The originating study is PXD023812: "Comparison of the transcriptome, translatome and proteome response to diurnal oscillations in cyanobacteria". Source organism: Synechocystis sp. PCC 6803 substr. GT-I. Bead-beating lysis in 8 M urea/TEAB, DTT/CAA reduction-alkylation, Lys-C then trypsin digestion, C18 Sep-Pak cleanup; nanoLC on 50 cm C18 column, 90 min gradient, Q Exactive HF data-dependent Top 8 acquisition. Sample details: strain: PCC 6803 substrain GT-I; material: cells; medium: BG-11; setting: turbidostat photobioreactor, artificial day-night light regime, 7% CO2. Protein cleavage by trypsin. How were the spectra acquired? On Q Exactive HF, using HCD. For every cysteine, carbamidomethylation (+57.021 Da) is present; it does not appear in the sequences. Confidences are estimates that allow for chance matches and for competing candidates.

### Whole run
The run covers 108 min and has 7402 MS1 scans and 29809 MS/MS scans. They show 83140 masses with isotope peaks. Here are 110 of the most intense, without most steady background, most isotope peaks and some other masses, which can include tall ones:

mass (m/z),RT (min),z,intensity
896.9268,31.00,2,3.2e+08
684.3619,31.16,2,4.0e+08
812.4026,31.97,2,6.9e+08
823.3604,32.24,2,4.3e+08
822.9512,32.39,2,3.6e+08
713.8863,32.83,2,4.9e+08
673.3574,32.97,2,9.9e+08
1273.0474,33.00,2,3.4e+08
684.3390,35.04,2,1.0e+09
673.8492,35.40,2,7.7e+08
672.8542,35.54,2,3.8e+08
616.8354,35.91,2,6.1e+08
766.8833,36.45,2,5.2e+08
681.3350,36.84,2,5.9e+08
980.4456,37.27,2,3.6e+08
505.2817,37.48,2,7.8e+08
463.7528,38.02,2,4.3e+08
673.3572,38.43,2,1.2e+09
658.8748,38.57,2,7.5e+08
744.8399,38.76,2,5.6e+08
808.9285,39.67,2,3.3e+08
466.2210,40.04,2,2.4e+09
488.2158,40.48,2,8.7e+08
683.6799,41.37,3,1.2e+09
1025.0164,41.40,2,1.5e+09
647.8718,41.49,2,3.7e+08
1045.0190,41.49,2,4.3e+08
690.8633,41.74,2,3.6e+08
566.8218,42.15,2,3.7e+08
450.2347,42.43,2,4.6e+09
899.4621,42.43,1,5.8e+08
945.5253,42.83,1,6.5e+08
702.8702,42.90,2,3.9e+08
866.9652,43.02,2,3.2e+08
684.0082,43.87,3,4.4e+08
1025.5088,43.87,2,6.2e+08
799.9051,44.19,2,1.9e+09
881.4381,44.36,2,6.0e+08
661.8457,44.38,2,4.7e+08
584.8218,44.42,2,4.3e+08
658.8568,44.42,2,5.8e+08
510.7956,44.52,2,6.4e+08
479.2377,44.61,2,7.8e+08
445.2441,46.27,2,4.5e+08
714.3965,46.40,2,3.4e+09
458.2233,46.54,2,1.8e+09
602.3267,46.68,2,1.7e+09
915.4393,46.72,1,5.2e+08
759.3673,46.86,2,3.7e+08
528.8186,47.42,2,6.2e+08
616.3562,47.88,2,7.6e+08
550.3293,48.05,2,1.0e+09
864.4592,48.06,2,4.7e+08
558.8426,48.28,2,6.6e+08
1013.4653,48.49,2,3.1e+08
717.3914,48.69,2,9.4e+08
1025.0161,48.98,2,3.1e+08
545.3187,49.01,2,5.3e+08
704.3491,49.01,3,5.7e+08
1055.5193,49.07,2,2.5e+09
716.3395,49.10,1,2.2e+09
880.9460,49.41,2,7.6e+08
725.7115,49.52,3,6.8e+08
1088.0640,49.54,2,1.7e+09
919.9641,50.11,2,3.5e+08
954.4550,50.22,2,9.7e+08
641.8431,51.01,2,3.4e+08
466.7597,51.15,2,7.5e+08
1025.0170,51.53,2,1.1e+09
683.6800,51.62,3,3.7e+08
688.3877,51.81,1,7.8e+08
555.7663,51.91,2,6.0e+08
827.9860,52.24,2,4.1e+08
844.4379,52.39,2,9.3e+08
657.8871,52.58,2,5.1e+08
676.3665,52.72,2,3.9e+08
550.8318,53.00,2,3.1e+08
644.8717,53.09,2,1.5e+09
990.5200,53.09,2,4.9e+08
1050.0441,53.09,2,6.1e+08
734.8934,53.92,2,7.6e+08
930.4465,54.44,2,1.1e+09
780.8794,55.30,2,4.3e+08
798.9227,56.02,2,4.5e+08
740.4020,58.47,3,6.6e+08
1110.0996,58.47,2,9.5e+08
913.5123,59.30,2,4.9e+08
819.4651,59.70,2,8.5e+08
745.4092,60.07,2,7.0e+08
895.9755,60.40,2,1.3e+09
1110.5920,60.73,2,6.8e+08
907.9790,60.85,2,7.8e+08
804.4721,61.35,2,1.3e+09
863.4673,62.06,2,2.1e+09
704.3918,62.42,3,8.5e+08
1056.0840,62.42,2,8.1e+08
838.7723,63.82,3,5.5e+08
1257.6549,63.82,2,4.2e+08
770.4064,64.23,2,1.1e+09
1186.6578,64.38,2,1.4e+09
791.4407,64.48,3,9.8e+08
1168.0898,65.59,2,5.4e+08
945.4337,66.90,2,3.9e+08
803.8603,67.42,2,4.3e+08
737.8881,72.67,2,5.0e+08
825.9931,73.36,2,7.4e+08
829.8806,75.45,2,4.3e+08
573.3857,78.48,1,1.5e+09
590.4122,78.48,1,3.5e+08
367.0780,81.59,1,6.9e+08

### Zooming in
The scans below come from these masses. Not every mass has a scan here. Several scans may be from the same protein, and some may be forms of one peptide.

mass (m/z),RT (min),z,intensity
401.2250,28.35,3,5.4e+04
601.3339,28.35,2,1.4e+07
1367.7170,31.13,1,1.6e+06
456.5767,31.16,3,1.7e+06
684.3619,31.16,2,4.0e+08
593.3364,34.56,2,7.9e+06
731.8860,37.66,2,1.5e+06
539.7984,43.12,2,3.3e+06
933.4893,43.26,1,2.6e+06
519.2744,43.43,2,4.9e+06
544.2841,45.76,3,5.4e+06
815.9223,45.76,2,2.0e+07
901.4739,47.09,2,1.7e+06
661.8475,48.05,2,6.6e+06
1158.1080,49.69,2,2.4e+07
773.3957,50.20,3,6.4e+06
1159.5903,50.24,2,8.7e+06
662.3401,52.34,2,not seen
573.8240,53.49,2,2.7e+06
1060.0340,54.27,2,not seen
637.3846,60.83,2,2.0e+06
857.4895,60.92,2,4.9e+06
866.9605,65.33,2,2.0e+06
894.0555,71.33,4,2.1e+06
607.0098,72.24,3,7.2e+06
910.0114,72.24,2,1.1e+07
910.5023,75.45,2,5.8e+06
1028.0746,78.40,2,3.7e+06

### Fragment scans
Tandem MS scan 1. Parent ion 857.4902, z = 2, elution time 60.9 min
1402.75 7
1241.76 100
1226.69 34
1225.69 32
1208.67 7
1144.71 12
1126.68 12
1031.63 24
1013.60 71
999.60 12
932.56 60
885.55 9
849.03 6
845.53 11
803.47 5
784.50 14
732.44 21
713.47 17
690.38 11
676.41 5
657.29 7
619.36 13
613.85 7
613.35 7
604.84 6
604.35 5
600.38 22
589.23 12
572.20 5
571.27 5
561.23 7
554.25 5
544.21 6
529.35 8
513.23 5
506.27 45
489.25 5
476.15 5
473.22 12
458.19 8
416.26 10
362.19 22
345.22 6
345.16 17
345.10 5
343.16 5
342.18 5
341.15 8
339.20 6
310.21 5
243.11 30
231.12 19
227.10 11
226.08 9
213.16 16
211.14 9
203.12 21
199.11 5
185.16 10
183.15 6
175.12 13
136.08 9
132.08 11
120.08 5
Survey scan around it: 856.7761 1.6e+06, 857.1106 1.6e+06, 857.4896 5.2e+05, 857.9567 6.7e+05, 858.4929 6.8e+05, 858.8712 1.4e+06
Sequences that fit:
#1 MVNQPLVSIIIPAYR, secure, 99%
Source protein: Slr1537 protein (slr1537, P73422)
Fragment assignments: {"136.08": "immonium Y", "175.12": "y1", "183.15": "internal PL-CO", "185.16": "internal LV-CO", "203.12": "a2", "211.14": "internal PL", "213.16": "internal LV", "231.12": "b2", "243.11": "internal NQ", "310.21": "internal PLV", "339.20": "internal QPL", "342.18": "internal VNQ", "345.16": "b3", "473.22": "b4", "489.25": "y4-NH3", "506.27": "y4", "619.36": "y5", "676.41": "y12-H2O++", "732.44": "y6", "845.53": "y7", "932.56": "y8", "1031.63": "y9", "1144.71": "y10", "1241.76": "y11"}

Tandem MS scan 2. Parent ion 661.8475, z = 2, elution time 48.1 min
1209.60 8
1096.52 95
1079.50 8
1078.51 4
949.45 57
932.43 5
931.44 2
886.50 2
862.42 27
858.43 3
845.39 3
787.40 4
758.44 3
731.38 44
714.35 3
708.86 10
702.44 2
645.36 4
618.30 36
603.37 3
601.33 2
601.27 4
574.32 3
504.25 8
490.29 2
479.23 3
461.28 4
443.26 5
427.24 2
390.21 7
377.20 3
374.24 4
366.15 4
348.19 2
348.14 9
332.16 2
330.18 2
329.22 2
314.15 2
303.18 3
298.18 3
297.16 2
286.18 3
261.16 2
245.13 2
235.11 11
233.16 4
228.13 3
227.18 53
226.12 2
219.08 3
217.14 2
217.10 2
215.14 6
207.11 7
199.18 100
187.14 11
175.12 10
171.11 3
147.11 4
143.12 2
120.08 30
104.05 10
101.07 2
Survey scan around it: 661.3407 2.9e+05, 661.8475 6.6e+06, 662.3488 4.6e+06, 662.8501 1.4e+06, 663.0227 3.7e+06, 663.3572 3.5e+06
Sequences that fit:
#1 LIFSMLNNSQR, secure, 99%
Source protein: Twitching motility protein (pilT, P74463)
Fragment assignments: {"101.07": "immonium Q", "104.05": "immonium M", "120.08": "immonium F", "175.12": "y1", "199.18": "a2", "207.11": "internal FS-CO", "217.10": "internal FS-H2O", "217.14": "internal ML-CO", "219.08": "internal SM", "227.18": "b2", "228.13": "internal LN", "233.16": "internal IF-CO", "235.11": "internal FS", "245.13": "internal ML", "261.16": "internal IF", "303.18": "y2", "314.15": "internal SML-H2O", "330.18": "internal IFS-H2O", "332.16": "internal SML", "348.14": "internal FSM-H2O", "348.19": "internal IFS", "366.15": "internal FSM", "374.24": "b3", "390.21": "y3", "443.26": "b4-H2O", "461.28": "b4", "479.23": "internal IFSM", "504.25": "y4", "601.27": "y5-NH3", "618.30": "y5", "714.35": "y6-NH3", "731.38": "y6", "845.39": "y7-NH3", "862.42": "y7", "931.44": "y8-H2O", "932.43": "y8-NH3", "949.45": "y8", "1078.51": "y9-H2O", "1079.50": "y9-NH3", "1096.52": "y9", "1209.60": "y10"}

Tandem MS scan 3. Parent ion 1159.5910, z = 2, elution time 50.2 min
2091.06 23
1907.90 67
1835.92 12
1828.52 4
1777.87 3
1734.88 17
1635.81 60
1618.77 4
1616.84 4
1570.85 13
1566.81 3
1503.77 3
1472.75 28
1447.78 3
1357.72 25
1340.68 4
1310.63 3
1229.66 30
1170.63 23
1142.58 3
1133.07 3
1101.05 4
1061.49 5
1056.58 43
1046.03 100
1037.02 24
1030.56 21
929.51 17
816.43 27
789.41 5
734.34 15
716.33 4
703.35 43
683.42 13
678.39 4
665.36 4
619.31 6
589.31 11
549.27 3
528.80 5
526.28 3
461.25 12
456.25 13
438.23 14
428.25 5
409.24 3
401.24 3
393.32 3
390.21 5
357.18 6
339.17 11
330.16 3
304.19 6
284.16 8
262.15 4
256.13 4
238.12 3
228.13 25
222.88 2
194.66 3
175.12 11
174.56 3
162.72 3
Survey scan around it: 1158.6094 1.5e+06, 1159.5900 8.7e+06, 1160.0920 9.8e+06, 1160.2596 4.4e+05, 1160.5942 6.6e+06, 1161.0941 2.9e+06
Sequences that fit:
#1 VQPGTTVYDQAQTLINQAQSR, secure, 99%
Source protein: Slr0818 protein (slr0818, P74054)
Fragment assignments: {"175.12": "y1", "228.13": "b2", "238.12": "internal PGT-H2O", "256.13": "internal PGT", "262.15": "y2", "357.18": "internal PGTT", "390.21": "y3", "456.25": "internal PGTTV", "461.25": "y4", "589.31": "y5", "619.31": "internal PGTTVY", "665.36": "b7-H2O", "703.35": "y6", "816.43": "y7", "929.51": "y8", "1030.56": "y9", "1037.02": "y19-H2O++", "1046.03": "y19++", "1101.05": "y20-H2O++", "1229.66": "y11", "1340.68": "y12-NH3", "1357.72": "y12", "1472.75": "y13", "1618.77": "y14-NH3", "1635.81": "y14", "1734.88": "y15", "1835.92": "y16", "2091.06": "y19"}

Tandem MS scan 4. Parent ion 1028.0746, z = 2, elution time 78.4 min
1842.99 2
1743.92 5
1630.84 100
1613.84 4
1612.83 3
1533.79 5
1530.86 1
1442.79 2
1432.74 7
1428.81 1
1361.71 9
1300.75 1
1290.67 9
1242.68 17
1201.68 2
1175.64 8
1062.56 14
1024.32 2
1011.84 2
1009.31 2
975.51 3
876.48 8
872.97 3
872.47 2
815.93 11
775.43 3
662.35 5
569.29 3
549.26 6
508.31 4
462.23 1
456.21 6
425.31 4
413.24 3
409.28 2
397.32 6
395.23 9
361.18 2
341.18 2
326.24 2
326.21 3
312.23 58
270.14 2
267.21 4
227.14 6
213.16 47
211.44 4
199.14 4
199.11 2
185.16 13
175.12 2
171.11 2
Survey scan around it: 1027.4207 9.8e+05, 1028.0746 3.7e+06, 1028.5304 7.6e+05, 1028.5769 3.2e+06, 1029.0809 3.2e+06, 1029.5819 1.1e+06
Sequences that fit:
#1 LVVIPTAADIWTLLSTGER, secure, 99%
Source protein: Sll1640 protein (sll1640, P73046)
Fragment assignments: {"171.11": "internal PT-CO", "175.12": "y1", "185.16": "a2", "199.11": "internal PT", "199.14": "internal VV", "213.16": "b2", "270.14": "internal PTA", "312.23": "b3", "341.18": "internal PTAA", "361.18": "y3", "397.32": "a4", "409.28": "internal VVIP", "425.31": "b4", "456.21": "internal PTAAD", "462.23": "y4", "549.26": "y5", "569.29": "internal PTAADI", "662.35": "y6", "775.43": "y7", "815.93": "y15++", "872.47": "y16++", "872.97": "y16++ isotope", "876.48": "y8", "1062.56": "y9", "1175.64": "y10", "1290.67": "y11", "1361.71": "y12", "1432.74": "y13", "1533.79": "y14", "1612.83": "y15-H2O", "1613.84": "y15-H2O isotope", "1630.84": "y15", "1743.92": "y16", "1842.99": "y17"}

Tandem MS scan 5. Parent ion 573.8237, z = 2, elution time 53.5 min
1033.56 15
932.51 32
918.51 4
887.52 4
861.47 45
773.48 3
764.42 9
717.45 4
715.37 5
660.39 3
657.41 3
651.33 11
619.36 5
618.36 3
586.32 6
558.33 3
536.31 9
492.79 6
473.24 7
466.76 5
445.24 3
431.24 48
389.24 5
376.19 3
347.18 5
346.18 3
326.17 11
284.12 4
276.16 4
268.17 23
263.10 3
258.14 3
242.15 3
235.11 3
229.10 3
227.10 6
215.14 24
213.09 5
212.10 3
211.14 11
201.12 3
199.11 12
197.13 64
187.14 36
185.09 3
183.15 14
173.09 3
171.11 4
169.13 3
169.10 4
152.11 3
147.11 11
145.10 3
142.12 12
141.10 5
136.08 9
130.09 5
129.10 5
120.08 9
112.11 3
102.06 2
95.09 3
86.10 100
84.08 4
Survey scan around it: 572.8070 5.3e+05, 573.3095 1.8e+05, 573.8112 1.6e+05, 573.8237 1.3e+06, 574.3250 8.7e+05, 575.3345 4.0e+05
Sequences that fit:
#1 ITAPLDFLEK, secure, 99%
Source protein: Ribosomal RNA small subunit methyltransferase G (rsmG, Q55787)
Fragment assignments: {"84.08": "immonium K-NH3", "86.10": "immonium L/I", "102.06": "immonium E", "120.08": "immonium F", "129.10": "y1-H2O", "130.09": "y1-NH3", "141.10": "internal AP-CO", "145.10": "internal TA-CO", "147.11": "y1", "169.10": "internal AP", "173.09": "internal TA", "183.15": "internal PL-CO", "187.14": "a2", "197.13": "b2-H2O", "211.14": "internal PL", "215.14": "b2", "235.11": "internal DF-CO", "258.14": "y2-H2O", "263.10": "internal DF", "268.17": "b3-H2O", "276.16": "y2", "326.17": "y5++", "376.19": "internal LDF", "389.24": "y3", "431.24": "y7++", "466.76": "y8++", "473.24": "internal PLDF", "536.31": "y4", "586.32": "internal PLDFL", "651.33": "y5", "715.37": "internal PLDFLE", "764.42": "y6", "861.47": "y7", "932.51": "y8", "1033.56": "y9"}

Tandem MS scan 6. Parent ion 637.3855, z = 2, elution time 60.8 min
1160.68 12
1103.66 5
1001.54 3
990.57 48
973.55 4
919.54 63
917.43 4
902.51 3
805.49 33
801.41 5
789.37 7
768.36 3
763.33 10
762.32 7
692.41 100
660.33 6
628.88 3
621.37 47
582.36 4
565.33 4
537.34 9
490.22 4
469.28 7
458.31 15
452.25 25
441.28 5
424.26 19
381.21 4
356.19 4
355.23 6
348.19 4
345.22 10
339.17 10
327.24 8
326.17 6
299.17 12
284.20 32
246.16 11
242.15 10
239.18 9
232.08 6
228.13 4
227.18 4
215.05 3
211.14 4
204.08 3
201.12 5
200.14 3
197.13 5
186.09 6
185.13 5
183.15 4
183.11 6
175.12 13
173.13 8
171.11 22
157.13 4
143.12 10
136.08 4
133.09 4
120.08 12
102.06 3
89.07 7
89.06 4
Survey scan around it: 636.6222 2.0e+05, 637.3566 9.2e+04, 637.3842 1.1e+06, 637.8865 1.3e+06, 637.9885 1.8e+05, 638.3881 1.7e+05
Sequences that fit:
#1 LGLANLAYLVAR, secure, 99%
Source protein: Ribosomal RNA small subunit methyltransferase G (rsmG, Q55787)
Fragment assignments: {"136.08": "immonium Y", "143.12": "a2", "157.13": "internal LA-CO", "171.11": "b2", "175.12": "y1", "185.13": "internal LA", "186.09": "internal AN", "200.14": "internal NL-CO", "228.13": "internal NL", "242.15": "internal GLA", "246.16": "y2", "284.20": "b3", "299.17": "internal LAN", "327.24": "a4", "345.22": "y3", "348.19": "internal LAY", "355.23": "b4", "356.19": "internal GLAN", "441.28": "y4-NH3", "452.25": "b5-NH3", "458.31": "y4", "469.28": "b5", "565.33": "b6-NH3", "582.36": "b6", "621.37": "y5", "692.41": "y6", "805.49": "y7", "902.51": "y8-NH3", "919.54": "y8", "973.55": "y9-NH3", "990.57": "y9", "1103.66": "y10", "1160.68": "y11"}

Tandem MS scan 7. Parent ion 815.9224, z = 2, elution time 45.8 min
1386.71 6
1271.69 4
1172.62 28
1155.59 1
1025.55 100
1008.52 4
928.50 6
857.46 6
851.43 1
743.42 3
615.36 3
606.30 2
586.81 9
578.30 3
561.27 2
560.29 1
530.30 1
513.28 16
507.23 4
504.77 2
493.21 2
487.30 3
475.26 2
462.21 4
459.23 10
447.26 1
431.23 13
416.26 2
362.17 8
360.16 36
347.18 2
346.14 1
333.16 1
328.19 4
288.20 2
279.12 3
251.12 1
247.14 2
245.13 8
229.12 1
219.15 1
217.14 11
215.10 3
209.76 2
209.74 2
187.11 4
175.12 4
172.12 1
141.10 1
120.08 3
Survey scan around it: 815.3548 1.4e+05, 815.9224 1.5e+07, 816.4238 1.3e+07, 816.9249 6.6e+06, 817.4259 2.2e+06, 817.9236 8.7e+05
Sequences that fit:
#1 MLDVFPANQQAQIR, secure, 99%
Source protein: Twitching motility protein (pilT, P74463)
Fragment assignments: {"120.08": "immonium F", "175.12": "y1", "187.11": "internal DV-CO", "215.10": "internal DV", "217.14": "a2", "219.15": "internal VF-CO", "229.12": "internal LD", "245.13": "b2", "247.14": "internal VF", "288.20": "y2", "328.19": "internal LDV", "360.16": "b3", "362.17": "internal DVF", "416.26": "y3", "431.23": "a4", "459.23": "b4", "475.26": "internal LDVF", "487.30": "y4", "504.77": "y9-NH3++", "513.28": "y9++", "578.30": "y10-NH3++", "586.81": "y10++", "606.30": "b5", "615.36": "y5", "743.42": "y6", "857.46": "y7", "928.50": "y8", "1008.52": "y9-NH3", "1025.55": "y9", "1155.59": "y10-NH3", "1172.62": "y10", "1271.69": "y11", "1386.71": "y12"}

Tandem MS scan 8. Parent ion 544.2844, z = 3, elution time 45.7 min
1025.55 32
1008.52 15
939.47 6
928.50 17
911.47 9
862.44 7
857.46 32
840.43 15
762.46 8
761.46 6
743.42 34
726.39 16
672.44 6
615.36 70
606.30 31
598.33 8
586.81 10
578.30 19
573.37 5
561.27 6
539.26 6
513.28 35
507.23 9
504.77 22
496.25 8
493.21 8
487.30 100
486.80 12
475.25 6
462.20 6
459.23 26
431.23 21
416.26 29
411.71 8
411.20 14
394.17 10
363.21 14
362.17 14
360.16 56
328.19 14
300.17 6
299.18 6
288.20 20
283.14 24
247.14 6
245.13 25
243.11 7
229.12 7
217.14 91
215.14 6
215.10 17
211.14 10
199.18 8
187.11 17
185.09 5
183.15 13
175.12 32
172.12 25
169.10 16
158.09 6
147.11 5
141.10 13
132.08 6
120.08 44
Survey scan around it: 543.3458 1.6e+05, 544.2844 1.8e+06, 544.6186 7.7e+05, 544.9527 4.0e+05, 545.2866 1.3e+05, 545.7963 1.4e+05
Same neutral mass as scan 7, in a different charge state and at about the same time. Recurring here: that scan's y4, y5, y6, y7, y8, y9, y9++ and y10++.
Sequences that fit:
#1 MLDVFPANQQAQIR, secure, 99%
Source protein: Twitching motility protein (pilT, P74463)
Fragment assignments: {"120.08": "immonium F", "141.10": "internal PA-CO", "158.09": "y1-NH3", "169.10": "internal PA", "175.12": "y1", "187.11": "internal DV-CO", "215.10": "internal DV", "217.14": "a2", "229.12": "internal LD", "243.11": "internal NQ", "245.13": "b2", "247.14": "internal VF", "283.14": "internal PAN", "288.20": "y2", "328.19": "internal LDV", "360.16": "b3", "362.17": "internal DVF", "411.20": "internal PANQ", "416.26": "y3", "431.23": "a4", "459.23": "b4", "475.25": "internal LDVF", "487.30": "y4", "504.77": "y9-NH3++", "513.28": "y9++", "539.26": "internal PANQQ", "578.30": "y10-NH3++", "586.81": "y10++", "598.33": "y5-NH3", "606.30": "b5", "615.36": "y5", "726.39": "y6-NH3", "743.42": "y6", "840.43": "y7-NH3", "857.46": "y7", "911.47": "y8-NH3", "928.50": "y8", "1008.52": "y9-NH3", "1025.55": "y9"}

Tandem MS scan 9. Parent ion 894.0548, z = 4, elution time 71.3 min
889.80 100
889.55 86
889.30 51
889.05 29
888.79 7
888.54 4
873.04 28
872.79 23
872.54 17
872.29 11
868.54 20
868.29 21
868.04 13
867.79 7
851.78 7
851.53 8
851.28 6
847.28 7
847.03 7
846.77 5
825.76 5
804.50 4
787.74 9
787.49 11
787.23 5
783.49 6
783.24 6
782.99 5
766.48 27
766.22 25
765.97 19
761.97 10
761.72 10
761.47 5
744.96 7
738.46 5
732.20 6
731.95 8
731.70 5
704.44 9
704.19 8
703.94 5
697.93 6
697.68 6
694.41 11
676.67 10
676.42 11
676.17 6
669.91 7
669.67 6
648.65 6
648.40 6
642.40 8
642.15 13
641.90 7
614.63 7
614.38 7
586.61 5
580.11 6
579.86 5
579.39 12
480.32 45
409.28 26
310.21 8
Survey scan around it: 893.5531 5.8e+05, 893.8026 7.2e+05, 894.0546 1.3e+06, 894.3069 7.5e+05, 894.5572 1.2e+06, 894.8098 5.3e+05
Sequences that fit: unknown

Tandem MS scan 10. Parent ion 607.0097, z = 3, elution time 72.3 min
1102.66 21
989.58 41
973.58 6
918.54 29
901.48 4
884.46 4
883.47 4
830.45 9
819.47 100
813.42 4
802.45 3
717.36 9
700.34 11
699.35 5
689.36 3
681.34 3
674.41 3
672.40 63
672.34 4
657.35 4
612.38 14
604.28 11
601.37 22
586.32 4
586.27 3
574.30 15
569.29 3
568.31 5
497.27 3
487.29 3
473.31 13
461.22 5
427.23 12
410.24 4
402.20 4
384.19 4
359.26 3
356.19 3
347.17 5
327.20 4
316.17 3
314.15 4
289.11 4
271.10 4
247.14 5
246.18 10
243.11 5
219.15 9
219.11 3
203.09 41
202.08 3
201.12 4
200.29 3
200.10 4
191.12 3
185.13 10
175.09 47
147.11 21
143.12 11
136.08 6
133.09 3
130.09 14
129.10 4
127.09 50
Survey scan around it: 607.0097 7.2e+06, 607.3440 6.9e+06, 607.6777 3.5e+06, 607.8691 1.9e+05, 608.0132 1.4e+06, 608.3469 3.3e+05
Sequences that fit:
#1 AMLSNSLLAVFAQNLVK, secure, 99%
Source protein: Twitching motility protein (pilT, P74463)
Fragment assignments: {"129.10": "y1-H2O", "130.09": "y1-NH3", "147.11": "y1", "175.09": "a2", "185.13": "internal LA", "191.12": "internal FA-CO", "200.10": "internal AQ", "201.12": "internal LS", "202.08": "internal SN", "203.09": "b2", "219.11": "internal FA", "219.15": "internal VF-CO", "243.11": "internal QN", "246.18": "y2", "247.14": "internal VF", "271.10": "internal SNS-H2O", "289.11": "internal SNS", "314.15": "internal AQN", "316.17": "b3", "327.20": "internal NLV", "347.17": "internal FAQ", "356.19": "internal QNL", "359.26": "y3", "402.20": "internal LSNS", "410.24": "y7++", "427.23": "internal AQNL", "461.22": "internal FAQN", "473.31": "y4", "586.27": "b6-H2O", "601.37": "y5", "604.28": "b6", "672.40": "y6", "689.36": "a7", "699.35": "b7-H2O", "700.34": "b7-NH3", "717.36": "b7", "802.45": "a8", "813.42": "b8-NH3", "819.47": "y7", "830.45": "b8", "883.47": "b9-H2O", "884.46": "b9-NH3", "901.48": "b9", "918.54": "y8", "989.58": "y9", "1102.66": "y10"}

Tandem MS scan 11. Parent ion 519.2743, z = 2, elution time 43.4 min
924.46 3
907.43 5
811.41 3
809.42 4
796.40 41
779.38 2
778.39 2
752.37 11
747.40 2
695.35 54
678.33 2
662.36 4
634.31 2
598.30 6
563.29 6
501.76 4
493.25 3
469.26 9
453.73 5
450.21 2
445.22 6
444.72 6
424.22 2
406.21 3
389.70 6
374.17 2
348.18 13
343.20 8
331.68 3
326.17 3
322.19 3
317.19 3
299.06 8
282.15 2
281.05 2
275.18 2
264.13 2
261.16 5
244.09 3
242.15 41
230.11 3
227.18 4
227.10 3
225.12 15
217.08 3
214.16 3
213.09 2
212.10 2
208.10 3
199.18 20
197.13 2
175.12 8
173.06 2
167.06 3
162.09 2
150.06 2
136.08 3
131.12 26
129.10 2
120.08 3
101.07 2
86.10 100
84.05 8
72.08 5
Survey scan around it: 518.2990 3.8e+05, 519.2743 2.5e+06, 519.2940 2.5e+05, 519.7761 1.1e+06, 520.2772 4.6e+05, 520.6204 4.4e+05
Sequences that fit:
#1 LQTPEFFR, secure, 99%
Source protein: NAD kinase 2 (nadK2, P74430)
Fragment assignments: {"84.05": "immonium E-H2O", "86.10": "immonium L/I", "101.07": "immonium Q", "120.08": "immonium F", "175.12": "y1", "212.10": "internal QT-H2O", "214.16": "a2", "225.12": "b2-NH3", "227.10": "internal PE", "230.11": "internal QT", "242.15": "b2", "322.19": "y2", "326.17": "b3-NH3", "343.20": "b3", "348.18": "y5++", "374.17": "internal PEF", "389.70": "y6-H2O++", "453.73": "y7-H2O++", "469.26": "y3", "598.30": "y4", "678.33": "y5-NH3", "695.35": "y5", "778.39": "y6-H2O", "779.38": "y6-NH3", "796.40": "y6", "907.43": "y7-NH3", "924.46": "y7"}

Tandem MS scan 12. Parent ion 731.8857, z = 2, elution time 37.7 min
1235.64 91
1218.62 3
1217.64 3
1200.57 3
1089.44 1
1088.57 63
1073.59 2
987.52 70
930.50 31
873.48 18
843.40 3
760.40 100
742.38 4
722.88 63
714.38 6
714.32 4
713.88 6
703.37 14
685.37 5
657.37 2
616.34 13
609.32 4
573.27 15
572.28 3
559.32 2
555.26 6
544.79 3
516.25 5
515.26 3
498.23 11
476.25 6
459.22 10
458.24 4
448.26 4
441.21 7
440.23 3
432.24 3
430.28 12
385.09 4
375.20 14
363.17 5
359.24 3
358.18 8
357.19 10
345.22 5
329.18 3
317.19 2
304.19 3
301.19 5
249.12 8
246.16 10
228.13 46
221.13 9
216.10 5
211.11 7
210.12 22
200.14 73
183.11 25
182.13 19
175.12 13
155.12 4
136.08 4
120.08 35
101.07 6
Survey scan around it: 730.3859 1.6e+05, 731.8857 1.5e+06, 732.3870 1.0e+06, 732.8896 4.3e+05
Sequences that fit:
#1 QVFTGGIGSGEAIAR, secure, 99%
Source protein: Slr1537 protein (slr1537, P73422)
Fragment assignments: {"101.07": "a1", "120.08": "immonium F", "175.12": "y1", "200.14": "a2", "210.12": "b2-H2O", "211.11": "b2-NH3", "216.10": "internal TGG", "221.13": "internal FT-CO", "228.13": "b2", "246.16": "y2", "249.12": "internal FT", "329.18": "internal TGGI", "357.19": "b3-H2O", "358.18": "b3-NH3", "359.24": "y3", "363.17": "internal FTGG", "375.20": "b3", "430.28": "y4", "448.26": "a4", "458.24": "b4-H2O", "459.22": "b4-NH3", "476.25": "b4", "515.26": "b5-H2O", "516.25": "b5-NH3", "544.79": "y12++", "559.32": "y5", "572.28": "b6-H2O", "573.27": "b6-NH3", "609.32": "y13-H2O++", "616.34": "y6", "685.37": "b7-H2O", "703.37": "b7", "722.88": "precursor-H2O++", "742.38": "b8-H2O", "760.40": "b8", "873.48": "y9", "930.50": "y10", "987.52": "y11", "1088.57": "y12", "1218.62": "y13-NH3", "1235.64": "y13"}

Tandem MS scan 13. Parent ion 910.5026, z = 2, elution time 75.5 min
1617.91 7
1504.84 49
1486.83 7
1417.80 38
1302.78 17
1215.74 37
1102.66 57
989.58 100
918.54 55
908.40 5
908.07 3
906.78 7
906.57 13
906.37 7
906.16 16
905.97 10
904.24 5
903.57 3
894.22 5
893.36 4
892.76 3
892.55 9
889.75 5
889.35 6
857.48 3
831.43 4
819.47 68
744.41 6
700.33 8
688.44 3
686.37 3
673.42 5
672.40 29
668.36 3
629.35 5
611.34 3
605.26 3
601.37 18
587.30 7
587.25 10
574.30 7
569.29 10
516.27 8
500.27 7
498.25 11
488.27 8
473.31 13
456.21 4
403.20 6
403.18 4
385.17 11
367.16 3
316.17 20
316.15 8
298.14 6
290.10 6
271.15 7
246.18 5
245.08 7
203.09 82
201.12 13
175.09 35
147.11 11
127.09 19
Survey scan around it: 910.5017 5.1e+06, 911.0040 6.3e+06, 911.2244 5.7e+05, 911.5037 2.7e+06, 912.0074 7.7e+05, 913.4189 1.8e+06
Against scan 10, the neutral mass is about 0.98 Da heavier. Recurring here: that scan's y2, y4, y5, y6, y7, y8, y9 and y10. Moved by the same mass: scan 10's b6 to 605.26, b8 to 831.43.
Sequences that fit:
#1 AMLSN[Deamidated]SLLAVFAQNLVK, secure, 99%
Source protein: Twitching motility protein (pilT, P74463)
Fragment assignments: {"147.11": "y1", "175.09": "a2", "201.12": "internal LS", "203.09": "b2", "246.18": "y2", "290.10": "internal SN[Deamidated]S", "298.14": "internal LSN[Deamidated]-H2O", "316.15": "internal LSN[Deamidated]", "316.17": "b3", "403.20": "b4", "473.31": "y4", "587.25": "b6-H2O", "601.37": "y5", "605.26": "b6", "672.40": "y6", "700.33": "b7-H2O", "744.41": "y14-NH3++", "819.47": "y7", "831.43": "b8", "918.54": "y8", "989.58": "y9", "1102.66": "y10", "1215.74": "y11", "1302.78": "y12", "1417.80": "y13", "1486.83": "y14-H2O", "1504.84": "y14", "1617.91": "y15"}

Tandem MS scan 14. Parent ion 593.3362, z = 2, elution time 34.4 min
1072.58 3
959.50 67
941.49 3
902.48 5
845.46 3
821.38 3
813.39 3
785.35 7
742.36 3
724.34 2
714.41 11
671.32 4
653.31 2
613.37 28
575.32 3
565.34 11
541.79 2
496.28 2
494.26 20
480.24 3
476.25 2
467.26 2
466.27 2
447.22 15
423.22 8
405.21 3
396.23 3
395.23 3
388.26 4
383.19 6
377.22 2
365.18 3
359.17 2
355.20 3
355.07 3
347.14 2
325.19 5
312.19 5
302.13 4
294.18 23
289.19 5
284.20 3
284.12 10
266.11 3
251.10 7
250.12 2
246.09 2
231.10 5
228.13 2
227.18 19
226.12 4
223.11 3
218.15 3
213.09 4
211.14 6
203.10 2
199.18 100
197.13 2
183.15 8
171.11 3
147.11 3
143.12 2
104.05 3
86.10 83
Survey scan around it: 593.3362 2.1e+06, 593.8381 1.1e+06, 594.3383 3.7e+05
Sequences that fit:
#1 LIGGMTPQVAAK, secure, 99%
Source protein: Twitching motility protein (pilT, P74463)
Fragment assignments: {"86.10": "immonium L/I", "104.05": "immonium M", "143.12": "internal IG-CO", "147.11": "y1", "171.11": "internal IG", "199.18": "a2", "218.15": "y2", "226.12": "internal PQ", "227.18": "b2", "228.13": "internal QV", "246.09": "internal GGM", "284.20": "b3", "289.19": "y3", "325.19": "internal PQV", "347.14": "internal GGMT", "359.17": "internal IGGM", "388.26": "y4", "396.23": "internal PQVA", "467.26": "internal PQVAA", "613.37": "y6", "714.41": "y7", "845.46": "y8", "902.48": "y9", "941.49": "y10-H2O", "959.50": "y10", "1072.58": "y11"}

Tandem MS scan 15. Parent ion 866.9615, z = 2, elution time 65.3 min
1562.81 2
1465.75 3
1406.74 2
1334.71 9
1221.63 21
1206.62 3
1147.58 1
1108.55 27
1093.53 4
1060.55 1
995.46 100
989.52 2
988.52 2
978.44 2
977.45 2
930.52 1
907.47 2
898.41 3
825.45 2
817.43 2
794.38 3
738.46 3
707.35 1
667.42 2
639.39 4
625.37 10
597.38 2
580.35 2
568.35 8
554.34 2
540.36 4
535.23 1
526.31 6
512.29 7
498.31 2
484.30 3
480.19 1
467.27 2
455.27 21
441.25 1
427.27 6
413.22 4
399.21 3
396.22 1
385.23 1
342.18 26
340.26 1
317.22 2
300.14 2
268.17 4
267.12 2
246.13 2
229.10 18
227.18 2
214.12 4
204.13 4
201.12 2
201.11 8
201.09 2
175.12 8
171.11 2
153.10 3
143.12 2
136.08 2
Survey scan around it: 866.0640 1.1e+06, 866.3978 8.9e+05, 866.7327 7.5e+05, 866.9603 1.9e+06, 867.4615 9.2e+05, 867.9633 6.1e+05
Sequences that fit:
#1 VAPMLLLPSYLNMDR, secure, 99%
Source protein: Slr0818 protein (slr0818, P74054)
Fragment assignments: {"136.08": "immonium Y", "143.12": "a2", "153.10": "b2-H2O", "171.11": "b2", "175.12": "y1", "201.11": "internal PM-CO", "227.18": "internal LL", "229.10": "internal PM", "268.17": "b3", "300.14": "internal APM", "340.26": "internal LLL", "342.18": "internal PML", "399.21": "b4", "413.22": "internal APML", "455.27": "internal PMLL", "484.30": "a5", "512.29": "b5", "535.23": "y4", "568.35": "internal PMLLL", "597.38": "a6", "625.37": "b6", "738.46": "b7", "817.43": "y14++", "898.41": "y7", "977.45": "y8-H2O", "978.44": "y8-NH3", "995.46": "y8", "1108.55": "y9", "1221.63": "y10", "1334.71": "y11", "1465.75": "y12", "1562.81": "y13"}

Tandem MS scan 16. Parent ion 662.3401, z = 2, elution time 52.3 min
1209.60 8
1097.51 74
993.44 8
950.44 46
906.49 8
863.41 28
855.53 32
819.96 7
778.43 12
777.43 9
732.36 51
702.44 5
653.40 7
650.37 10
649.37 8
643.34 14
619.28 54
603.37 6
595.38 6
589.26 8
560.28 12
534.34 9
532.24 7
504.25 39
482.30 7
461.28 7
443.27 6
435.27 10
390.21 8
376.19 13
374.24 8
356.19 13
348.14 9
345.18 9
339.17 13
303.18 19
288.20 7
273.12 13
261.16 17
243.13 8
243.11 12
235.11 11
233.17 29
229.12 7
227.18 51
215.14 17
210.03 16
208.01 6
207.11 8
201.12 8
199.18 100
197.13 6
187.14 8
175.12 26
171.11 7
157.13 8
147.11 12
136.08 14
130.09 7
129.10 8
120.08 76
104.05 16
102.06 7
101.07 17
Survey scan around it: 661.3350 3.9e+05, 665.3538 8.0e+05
Against scan 2, the neutral mass is about 0.99 Da heavier. The peaks in common include scan 2's b2, b3, b4, y1, y2, y3 and y4. Shifted by that mass: that scan's y5 to 619.28, y6 to 732.36, y7 to 863.41, y8 to 950.44, y9 to 1097.51.
Sequences that fit:
#1 LIFSMLN[Deamidated]NSQR, secure, 98%
Source protein: Twitching motility protein (pilT, P74463)
Fragment assignments: {"101.07": "immonium Q", "104.05": "immonium M", "120.08": "immonium F", "175.12": "y1", "199.18": "a2", "201.12": "internal LN[Deamidated]-CO", "207.11": "internal FS-CO", "227.18": "b2", "229.12": "internal LN[Deamidated]", "233.17": "internal IF-CO", "235.11": "internal FS", "261.16": "internal IF", "303.18": "y2", "374.24": "b3", "390.21": "y3", "443.27": "b4-H2O", "461.28": "b4", "504.25": "y4", "619.28": "y5", "732.36": "y6", "863.41": "y7", "950.44": "y8", "1097.51": "y9"}

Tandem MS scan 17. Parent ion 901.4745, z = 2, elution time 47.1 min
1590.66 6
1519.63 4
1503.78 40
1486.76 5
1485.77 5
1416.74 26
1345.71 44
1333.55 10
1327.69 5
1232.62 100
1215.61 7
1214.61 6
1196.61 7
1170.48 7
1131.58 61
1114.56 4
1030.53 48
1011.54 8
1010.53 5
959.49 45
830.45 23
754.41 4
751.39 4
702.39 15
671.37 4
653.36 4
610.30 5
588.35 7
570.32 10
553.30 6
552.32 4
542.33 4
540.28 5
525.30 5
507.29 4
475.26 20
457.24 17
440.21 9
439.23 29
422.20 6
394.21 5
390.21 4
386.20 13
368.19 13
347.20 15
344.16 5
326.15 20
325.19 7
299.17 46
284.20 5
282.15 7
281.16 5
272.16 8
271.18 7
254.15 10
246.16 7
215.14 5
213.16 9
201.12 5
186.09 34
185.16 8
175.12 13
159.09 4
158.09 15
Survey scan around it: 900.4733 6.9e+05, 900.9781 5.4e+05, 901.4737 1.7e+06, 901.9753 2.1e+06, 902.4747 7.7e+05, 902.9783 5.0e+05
Sequences that fit:
#1 NALSALTTAEQNIQTAR, secure, 99%
Source protein: Slr0818 protein (slr0818, P74054)
Fragment assignments: {"158.09": "a2", "175.12": "y1", "186.09": "b2", "201.12": "internal LS", "215.14": "internal LT", "246.16": "y2", "254.15": "internal ALS-H2O", "271.18": "a3", "272.16": "internal ALS", "281.16": "b3-H2O", "282.15": "b3-NH3", "299.17": "b3", "347.20": "y3", "368.19": "b4-H2O", "386.20": "b4", "439.23": "b5-H2O", "457.24": "b5", "475.26": "y4", "542.33": "a6", "552.32": "b6-H2O", "553.30": "b6-NH3", "570.32": "b6", "588.35": "y5", "653.36": "b7-H2O", "671.37": "b7", "702.39": "y6", "754.41": "b8-H2O", "830.45": "y7", "959.49": "y8", "1030.53": "y9", "1114.56": "y10-NH3", "1131.58": "y10", "1214.61": "b12", "1215.61": "y11-NH3", "1232.62": "y11", "1327.69": "b13", "1345.71": "y12", "1416.74": "y13", "1485.77": "y14-H2O", "1486.76": "y14-NH3", "1503.78": "y14"}

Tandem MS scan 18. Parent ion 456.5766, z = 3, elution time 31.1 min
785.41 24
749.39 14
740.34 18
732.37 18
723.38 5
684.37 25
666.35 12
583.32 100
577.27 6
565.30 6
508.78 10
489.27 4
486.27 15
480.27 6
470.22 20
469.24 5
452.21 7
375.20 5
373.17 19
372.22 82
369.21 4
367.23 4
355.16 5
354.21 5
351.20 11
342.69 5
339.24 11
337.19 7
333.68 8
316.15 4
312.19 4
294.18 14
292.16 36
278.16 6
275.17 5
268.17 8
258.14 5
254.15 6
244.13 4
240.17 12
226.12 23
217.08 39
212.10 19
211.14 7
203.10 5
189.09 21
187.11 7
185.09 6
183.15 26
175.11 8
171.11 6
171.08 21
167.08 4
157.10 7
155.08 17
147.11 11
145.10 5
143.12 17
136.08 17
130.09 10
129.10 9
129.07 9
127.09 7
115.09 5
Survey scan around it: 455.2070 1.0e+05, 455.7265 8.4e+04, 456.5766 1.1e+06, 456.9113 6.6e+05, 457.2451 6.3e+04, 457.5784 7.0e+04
Sequences that fit:
#1 TDVGPITTPNPQK, secure, 99%
Source protein: Slr0483 protein (slr0483, Q55176)
Fragment assignments: {"127.09": "internal GP-CO", "129.10": "y1-H2O", "130.09": "y1-NH3", "147.11": "y1", "155.08": "internal GP", "157.10": "internal VG", "175.11": "internal TT-CO", "183.15": "internal PI-CO", "185.09": "internal TT-H2O", "189.09": "a2", "203.10": "internal TT", "211.14": "internal PI", "212.10": "internal PN", "217.08": "b2", "226.12": "internal PQ", "254.15": "internal VGP", "258.14": "y2-NH3", "268.17": "internal GPI", "275.17": "y2", "292.16": "y5++", "294.18": "internal PIT-H2O", "312.19": "internal PIT", "316.15": "b3", "342.69": "y6++", "354.21": "y3-H2O", "355.16": "b4-H2O", "367.23": "internal VGPI", "369.21": "internal GPIT", "372.22": "y3", "373.17": "b4", "452.21": "b5-H2O", "469.24": "y4-NH3", "470.22": "b5", "486.27": "y4", "489.27": "y9-H2O++", "565.30": "b6-H2O", "666.35": "b7-H2O", "684.37": "precursor++"}

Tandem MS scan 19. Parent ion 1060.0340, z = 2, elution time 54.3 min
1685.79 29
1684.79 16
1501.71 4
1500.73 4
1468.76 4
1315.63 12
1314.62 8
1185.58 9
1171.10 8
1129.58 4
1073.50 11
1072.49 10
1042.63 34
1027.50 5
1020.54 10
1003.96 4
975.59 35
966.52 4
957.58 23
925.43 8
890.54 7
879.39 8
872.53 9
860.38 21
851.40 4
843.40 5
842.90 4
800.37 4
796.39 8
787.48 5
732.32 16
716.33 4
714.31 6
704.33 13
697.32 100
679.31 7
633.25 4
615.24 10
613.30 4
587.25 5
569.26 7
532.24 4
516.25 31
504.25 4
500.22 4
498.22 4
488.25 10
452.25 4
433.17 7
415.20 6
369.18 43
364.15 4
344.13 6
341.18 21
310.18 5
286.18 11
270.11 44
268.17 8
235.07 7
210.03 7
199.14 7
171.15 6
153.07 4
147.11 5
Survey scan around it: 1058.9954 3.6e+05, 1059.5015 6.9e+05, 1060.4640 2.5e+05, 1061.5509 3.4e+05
Sequences that fit:
#1 YGVAIDNTGVYN[Deamidated]SELVLYK, outside chance, 35%
Source protein: Slr1537 protein (slr1537, P73422), if the peptide is right
Fragment assignments: {"147.11": "y1", "310.18": "y2", "716.33": "b7-NH3", "966.52": "y8", "1129.58": "y9"}

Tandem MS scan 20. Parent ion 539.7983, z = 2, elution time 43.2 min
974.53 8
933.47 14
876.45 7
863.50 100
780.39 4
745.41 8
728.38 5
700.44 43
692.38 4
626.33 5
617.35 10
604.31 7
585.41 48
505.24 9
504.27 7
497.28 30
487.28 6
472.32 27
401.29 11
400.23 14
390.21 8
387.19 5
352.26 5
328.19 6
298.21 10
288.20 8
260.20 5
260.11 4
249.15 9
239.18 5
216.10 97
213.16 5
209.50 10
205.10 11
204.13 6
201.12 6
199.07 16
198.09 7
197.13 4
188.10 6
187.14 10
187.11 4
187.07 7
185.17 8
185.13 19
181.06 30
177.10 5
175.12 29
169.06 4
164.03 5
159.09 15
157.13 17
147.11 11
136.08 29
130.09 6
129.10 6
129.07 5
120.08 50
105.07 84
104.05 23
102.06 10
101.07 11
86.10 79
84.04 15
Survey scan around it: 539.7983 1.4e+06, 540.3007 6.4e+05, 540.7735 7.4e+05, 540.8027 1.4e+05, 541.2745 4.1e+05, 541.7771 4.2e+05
Sequences that fit:
#1 SQYDLALIR, secure, 99%
Source protein: Ribosomal RNA small subunit methyltransferase G (rsmG, Q55787)
Fragment assignments: {"84.04": "immonium Q-NH3", "86.10": "immonium L/I", "101.07": "immonium Q", "136.08": "immonium Y", "157.13": "internal LA-CO", "175.12": "y1", "185.13": "internal LA", "188.10": "a2", "198.09": "b2-H2O", "199.07": "b2-NH3", "216.10": "b2", "288.20": "y2", "298.21": "internal LAL", "401.29": "y3", "472.32": "y4", "487.28": "y8-H2O++", "585.41": "y5", "700.44": "y6", "863.50": "y7", "974.53": "y8-NH3"}
Probably mixed in: FGMQIDELK/2 at m/z 540.77, with y1 147.11, b2 205.10, y2 260.20, y4 504.27, y5 617.35, y6 745.41, y7 876.45, y8 933.47

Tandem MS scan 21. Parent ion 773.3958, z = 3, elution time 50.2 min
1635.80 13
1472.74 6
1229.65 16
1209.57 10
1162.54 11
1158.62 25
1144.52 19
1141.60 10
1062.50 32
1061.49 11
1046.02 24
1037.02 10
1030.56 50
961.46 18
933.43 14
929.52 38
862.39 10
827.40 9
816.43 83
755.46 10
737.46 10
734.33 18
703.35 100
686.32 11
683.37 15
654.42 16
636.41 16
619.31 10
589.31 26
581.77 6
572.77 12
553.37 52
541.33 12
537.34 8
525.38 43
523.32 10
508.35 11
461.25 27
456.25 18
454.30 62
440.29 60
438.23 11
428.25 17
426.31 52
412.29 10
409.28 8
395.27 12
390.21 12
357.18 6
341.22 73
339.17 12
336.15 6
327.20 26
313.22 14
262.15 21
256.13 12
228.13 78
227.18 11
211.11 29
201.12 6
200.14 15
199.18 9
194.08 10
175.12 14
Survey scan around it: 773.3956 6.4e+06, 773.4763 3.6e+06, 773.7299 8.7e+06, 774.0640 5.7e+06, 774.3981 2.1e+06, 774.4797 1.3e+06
Same neutral mass as scan 3, at another charge and at about the same time. The peaks in common include scan 3's y6, y7, y8, y9, y11, y13, y14 and y19++.
Sequences that fit:
#1 VQPGTTVYDQAQTLINQAQSR, secure, 99%
Source protein: Slr0818 protein (slr0818, P74054)
Fragment assignments: {"175.12": "y1", "199.18": "internal LI-CO", "200.14": "a2", "201.12": "internal TV", "211.11": "b2-NH3", "227.18": "internal LI", "228.13": "b2", "256.13": "internal PGT", "262.15": "y2", "341.22": "internal LIN", "357.18": "internal PGTT", "390.21": "y3", "456.25": "internal PGTTV", "461.25": "y4", "589.31": "y5", "619.31": "internal PGTTVY", "683.37": "b7", "686.32": "y6-NH3", "703.35": "y6", "816.43": "y7", "929.52": "y8", "961.46": "b9", "1030.56": "y9", "1037.02": "y19-H2O++", "1046.02": "y19++", "1141.60": "y10-NH3", "1158.62": "y10", "1229.65": "y11", "1472.74": "y13", "1635.80": "y14"}

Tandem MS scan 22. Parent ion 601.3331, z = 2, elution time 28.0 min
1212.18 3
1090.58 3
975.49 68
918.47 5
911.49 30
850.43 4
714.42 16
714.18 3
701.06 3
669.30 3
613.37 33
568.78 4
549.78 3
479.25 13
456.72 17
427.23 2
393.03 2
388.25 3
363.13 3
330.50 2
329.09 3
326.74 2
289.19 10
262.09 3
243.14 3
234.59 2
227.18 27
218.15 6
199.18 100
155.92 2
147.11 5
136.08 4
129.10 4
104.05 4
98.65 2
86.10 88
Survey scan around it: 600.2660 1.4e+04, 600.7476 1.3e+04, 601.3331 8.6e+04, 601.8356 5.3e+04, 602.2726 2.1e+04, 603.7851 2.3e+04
Compared with scan 14, the neutral mass is about 15.99 Da heavier. Shared peaks include that scan's b2, y1, y2, y3, y4, y6 and y7. Shifted by that mass: scan 14's y9 to 918.47, y10 to 975.49.
Sequences that fit:
#1 LIGGM[Oxidation]TPQVAAK, secure, 99%
Source protein: Twitching motility protein (pilT, P74463)
Fragment assignments: {"86.10": "immonium L/I", "104.05": "immonium M", "129.10": "y1-H2O", "147.11": "y1", "199.18": "a2", "218.15": "y2", "227.18": "b2", "262.09": "internal GGM[Oxidation]", "289.19": "y3", "363.13": "internal GGM[Oxidation]T", "388.25": "y4", "479.25": "y10-H2O++", "613.37": "y6", "714.42": "y7", "911.49": "y10-CH4SO", "918.47": "y9", "975.49": "y10"}

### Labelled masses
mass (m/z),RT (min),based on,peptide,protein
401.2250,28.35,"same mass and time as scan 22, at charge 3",LIGGM[Oxidation]TPQVAAK,pilT
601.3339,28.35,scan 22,LIGGM[Oxidation]TPQVAAK,pilT
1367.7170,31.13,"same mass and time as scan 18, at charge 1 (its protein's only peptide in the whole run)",TDVGPITTPNPQK,Slr0483 protein (Q55176) (rests on one peptide)
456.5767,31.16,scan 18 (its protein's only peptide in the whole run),TDVGPITTPNPQK,Slr0483 protein (Q55176) (rests on one peptide)
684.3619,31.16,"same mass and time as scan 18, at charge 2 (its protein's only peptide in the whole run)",TDVGPITTPNPQK,Slr0483 protein (Q55176) (rests on one peptide)
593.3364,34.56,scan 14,LIGGMTPQVAAK,pilT
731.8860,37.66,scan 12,QVFTGGIGSGEAIAR,Slr1537 protein (P73422)
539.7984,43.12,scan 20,SQYDLALIR,rsmG
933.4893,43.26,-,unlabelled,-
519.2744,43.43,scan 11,LQTPEFFR,nadK2
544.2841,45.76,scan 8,MLDVFPANQQAQIR,pilT
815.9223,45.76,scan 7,MLDVFPANQQAQIR,pilT
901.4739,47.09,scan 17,NALSALTTAEQNIQTAR,Slr0818 protein (P74054)
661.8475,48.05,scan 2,LIFSMLNNSQR,pilT
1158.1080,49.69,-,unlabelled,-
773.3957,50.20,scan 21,VQPGTTVYDQAQTLINQAQSR,Slr0818 protein (P74054)
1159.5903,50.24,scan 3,VQPGTTVYDQAQTLINQAQSR,Slr0818 protein (P74054)
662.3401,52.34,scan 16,LIFSMLN[Deamidated]NSQR,pilT
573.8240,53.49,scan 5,ITAPLDFLEK,rsmG
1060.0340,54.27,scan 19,YGVAIDNTGVYN[Deamidated]SELVLYK (only a guess),"Slr1537 protein (P73422), if the peptide is right"
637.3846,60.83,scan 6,LGLANLAYLVAR,rsmG
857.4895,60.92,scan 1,MVNQPLVSIIIPAYR,Slr1537 protein (P73422)
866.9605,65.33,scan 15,VAPMLLLPSYLNMDR,Slr0818 protein (P74054)
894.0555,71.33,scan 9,unlabelled,-
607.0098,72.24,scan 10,AMLSNSLLAVFAQNLVK,pilT
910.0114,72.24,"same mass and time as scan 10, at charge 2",AMLSNSLLAVFAQNLVK,pilT
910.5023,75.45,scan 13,AMLSN[Deamidated]SLLAVFAQNLVK,pilT
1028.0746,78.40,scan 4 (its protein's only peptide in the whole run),LVVIPTAADIWTLLSTGER,Sll1640 protein (P73046) (rests on one peptide)

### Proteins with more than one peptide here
- Scans 1 and 12: 2 peptides of Slr1537 protein (slr1537, P73422). These scans cover residues 1-15 and 63-77 of its 289 residues. Scan 19 may belong here too.
- Scans 2, 7, 8, 10, 13, 14, 16 and 22: 4 peptides of Twitching motility protein (pilT, P74463). These scans cover residues 54-64, 244-274 and 356-367 of its 369 residues.
- Scans 3, 15, 17 and 21: 3 peptides of Slr0818 protein (slr0818, P74054). These scans cover residues 122-136, 225-241 and 427-447 of its 451 residues.
- Scans 5, 6 and 20: 3 peptides of Ribosomal RNA small subunit methyltransferase G (rsmG, Q55787). These scans cover residues 64-73, 139-150 and 162-170 of its 264 residues.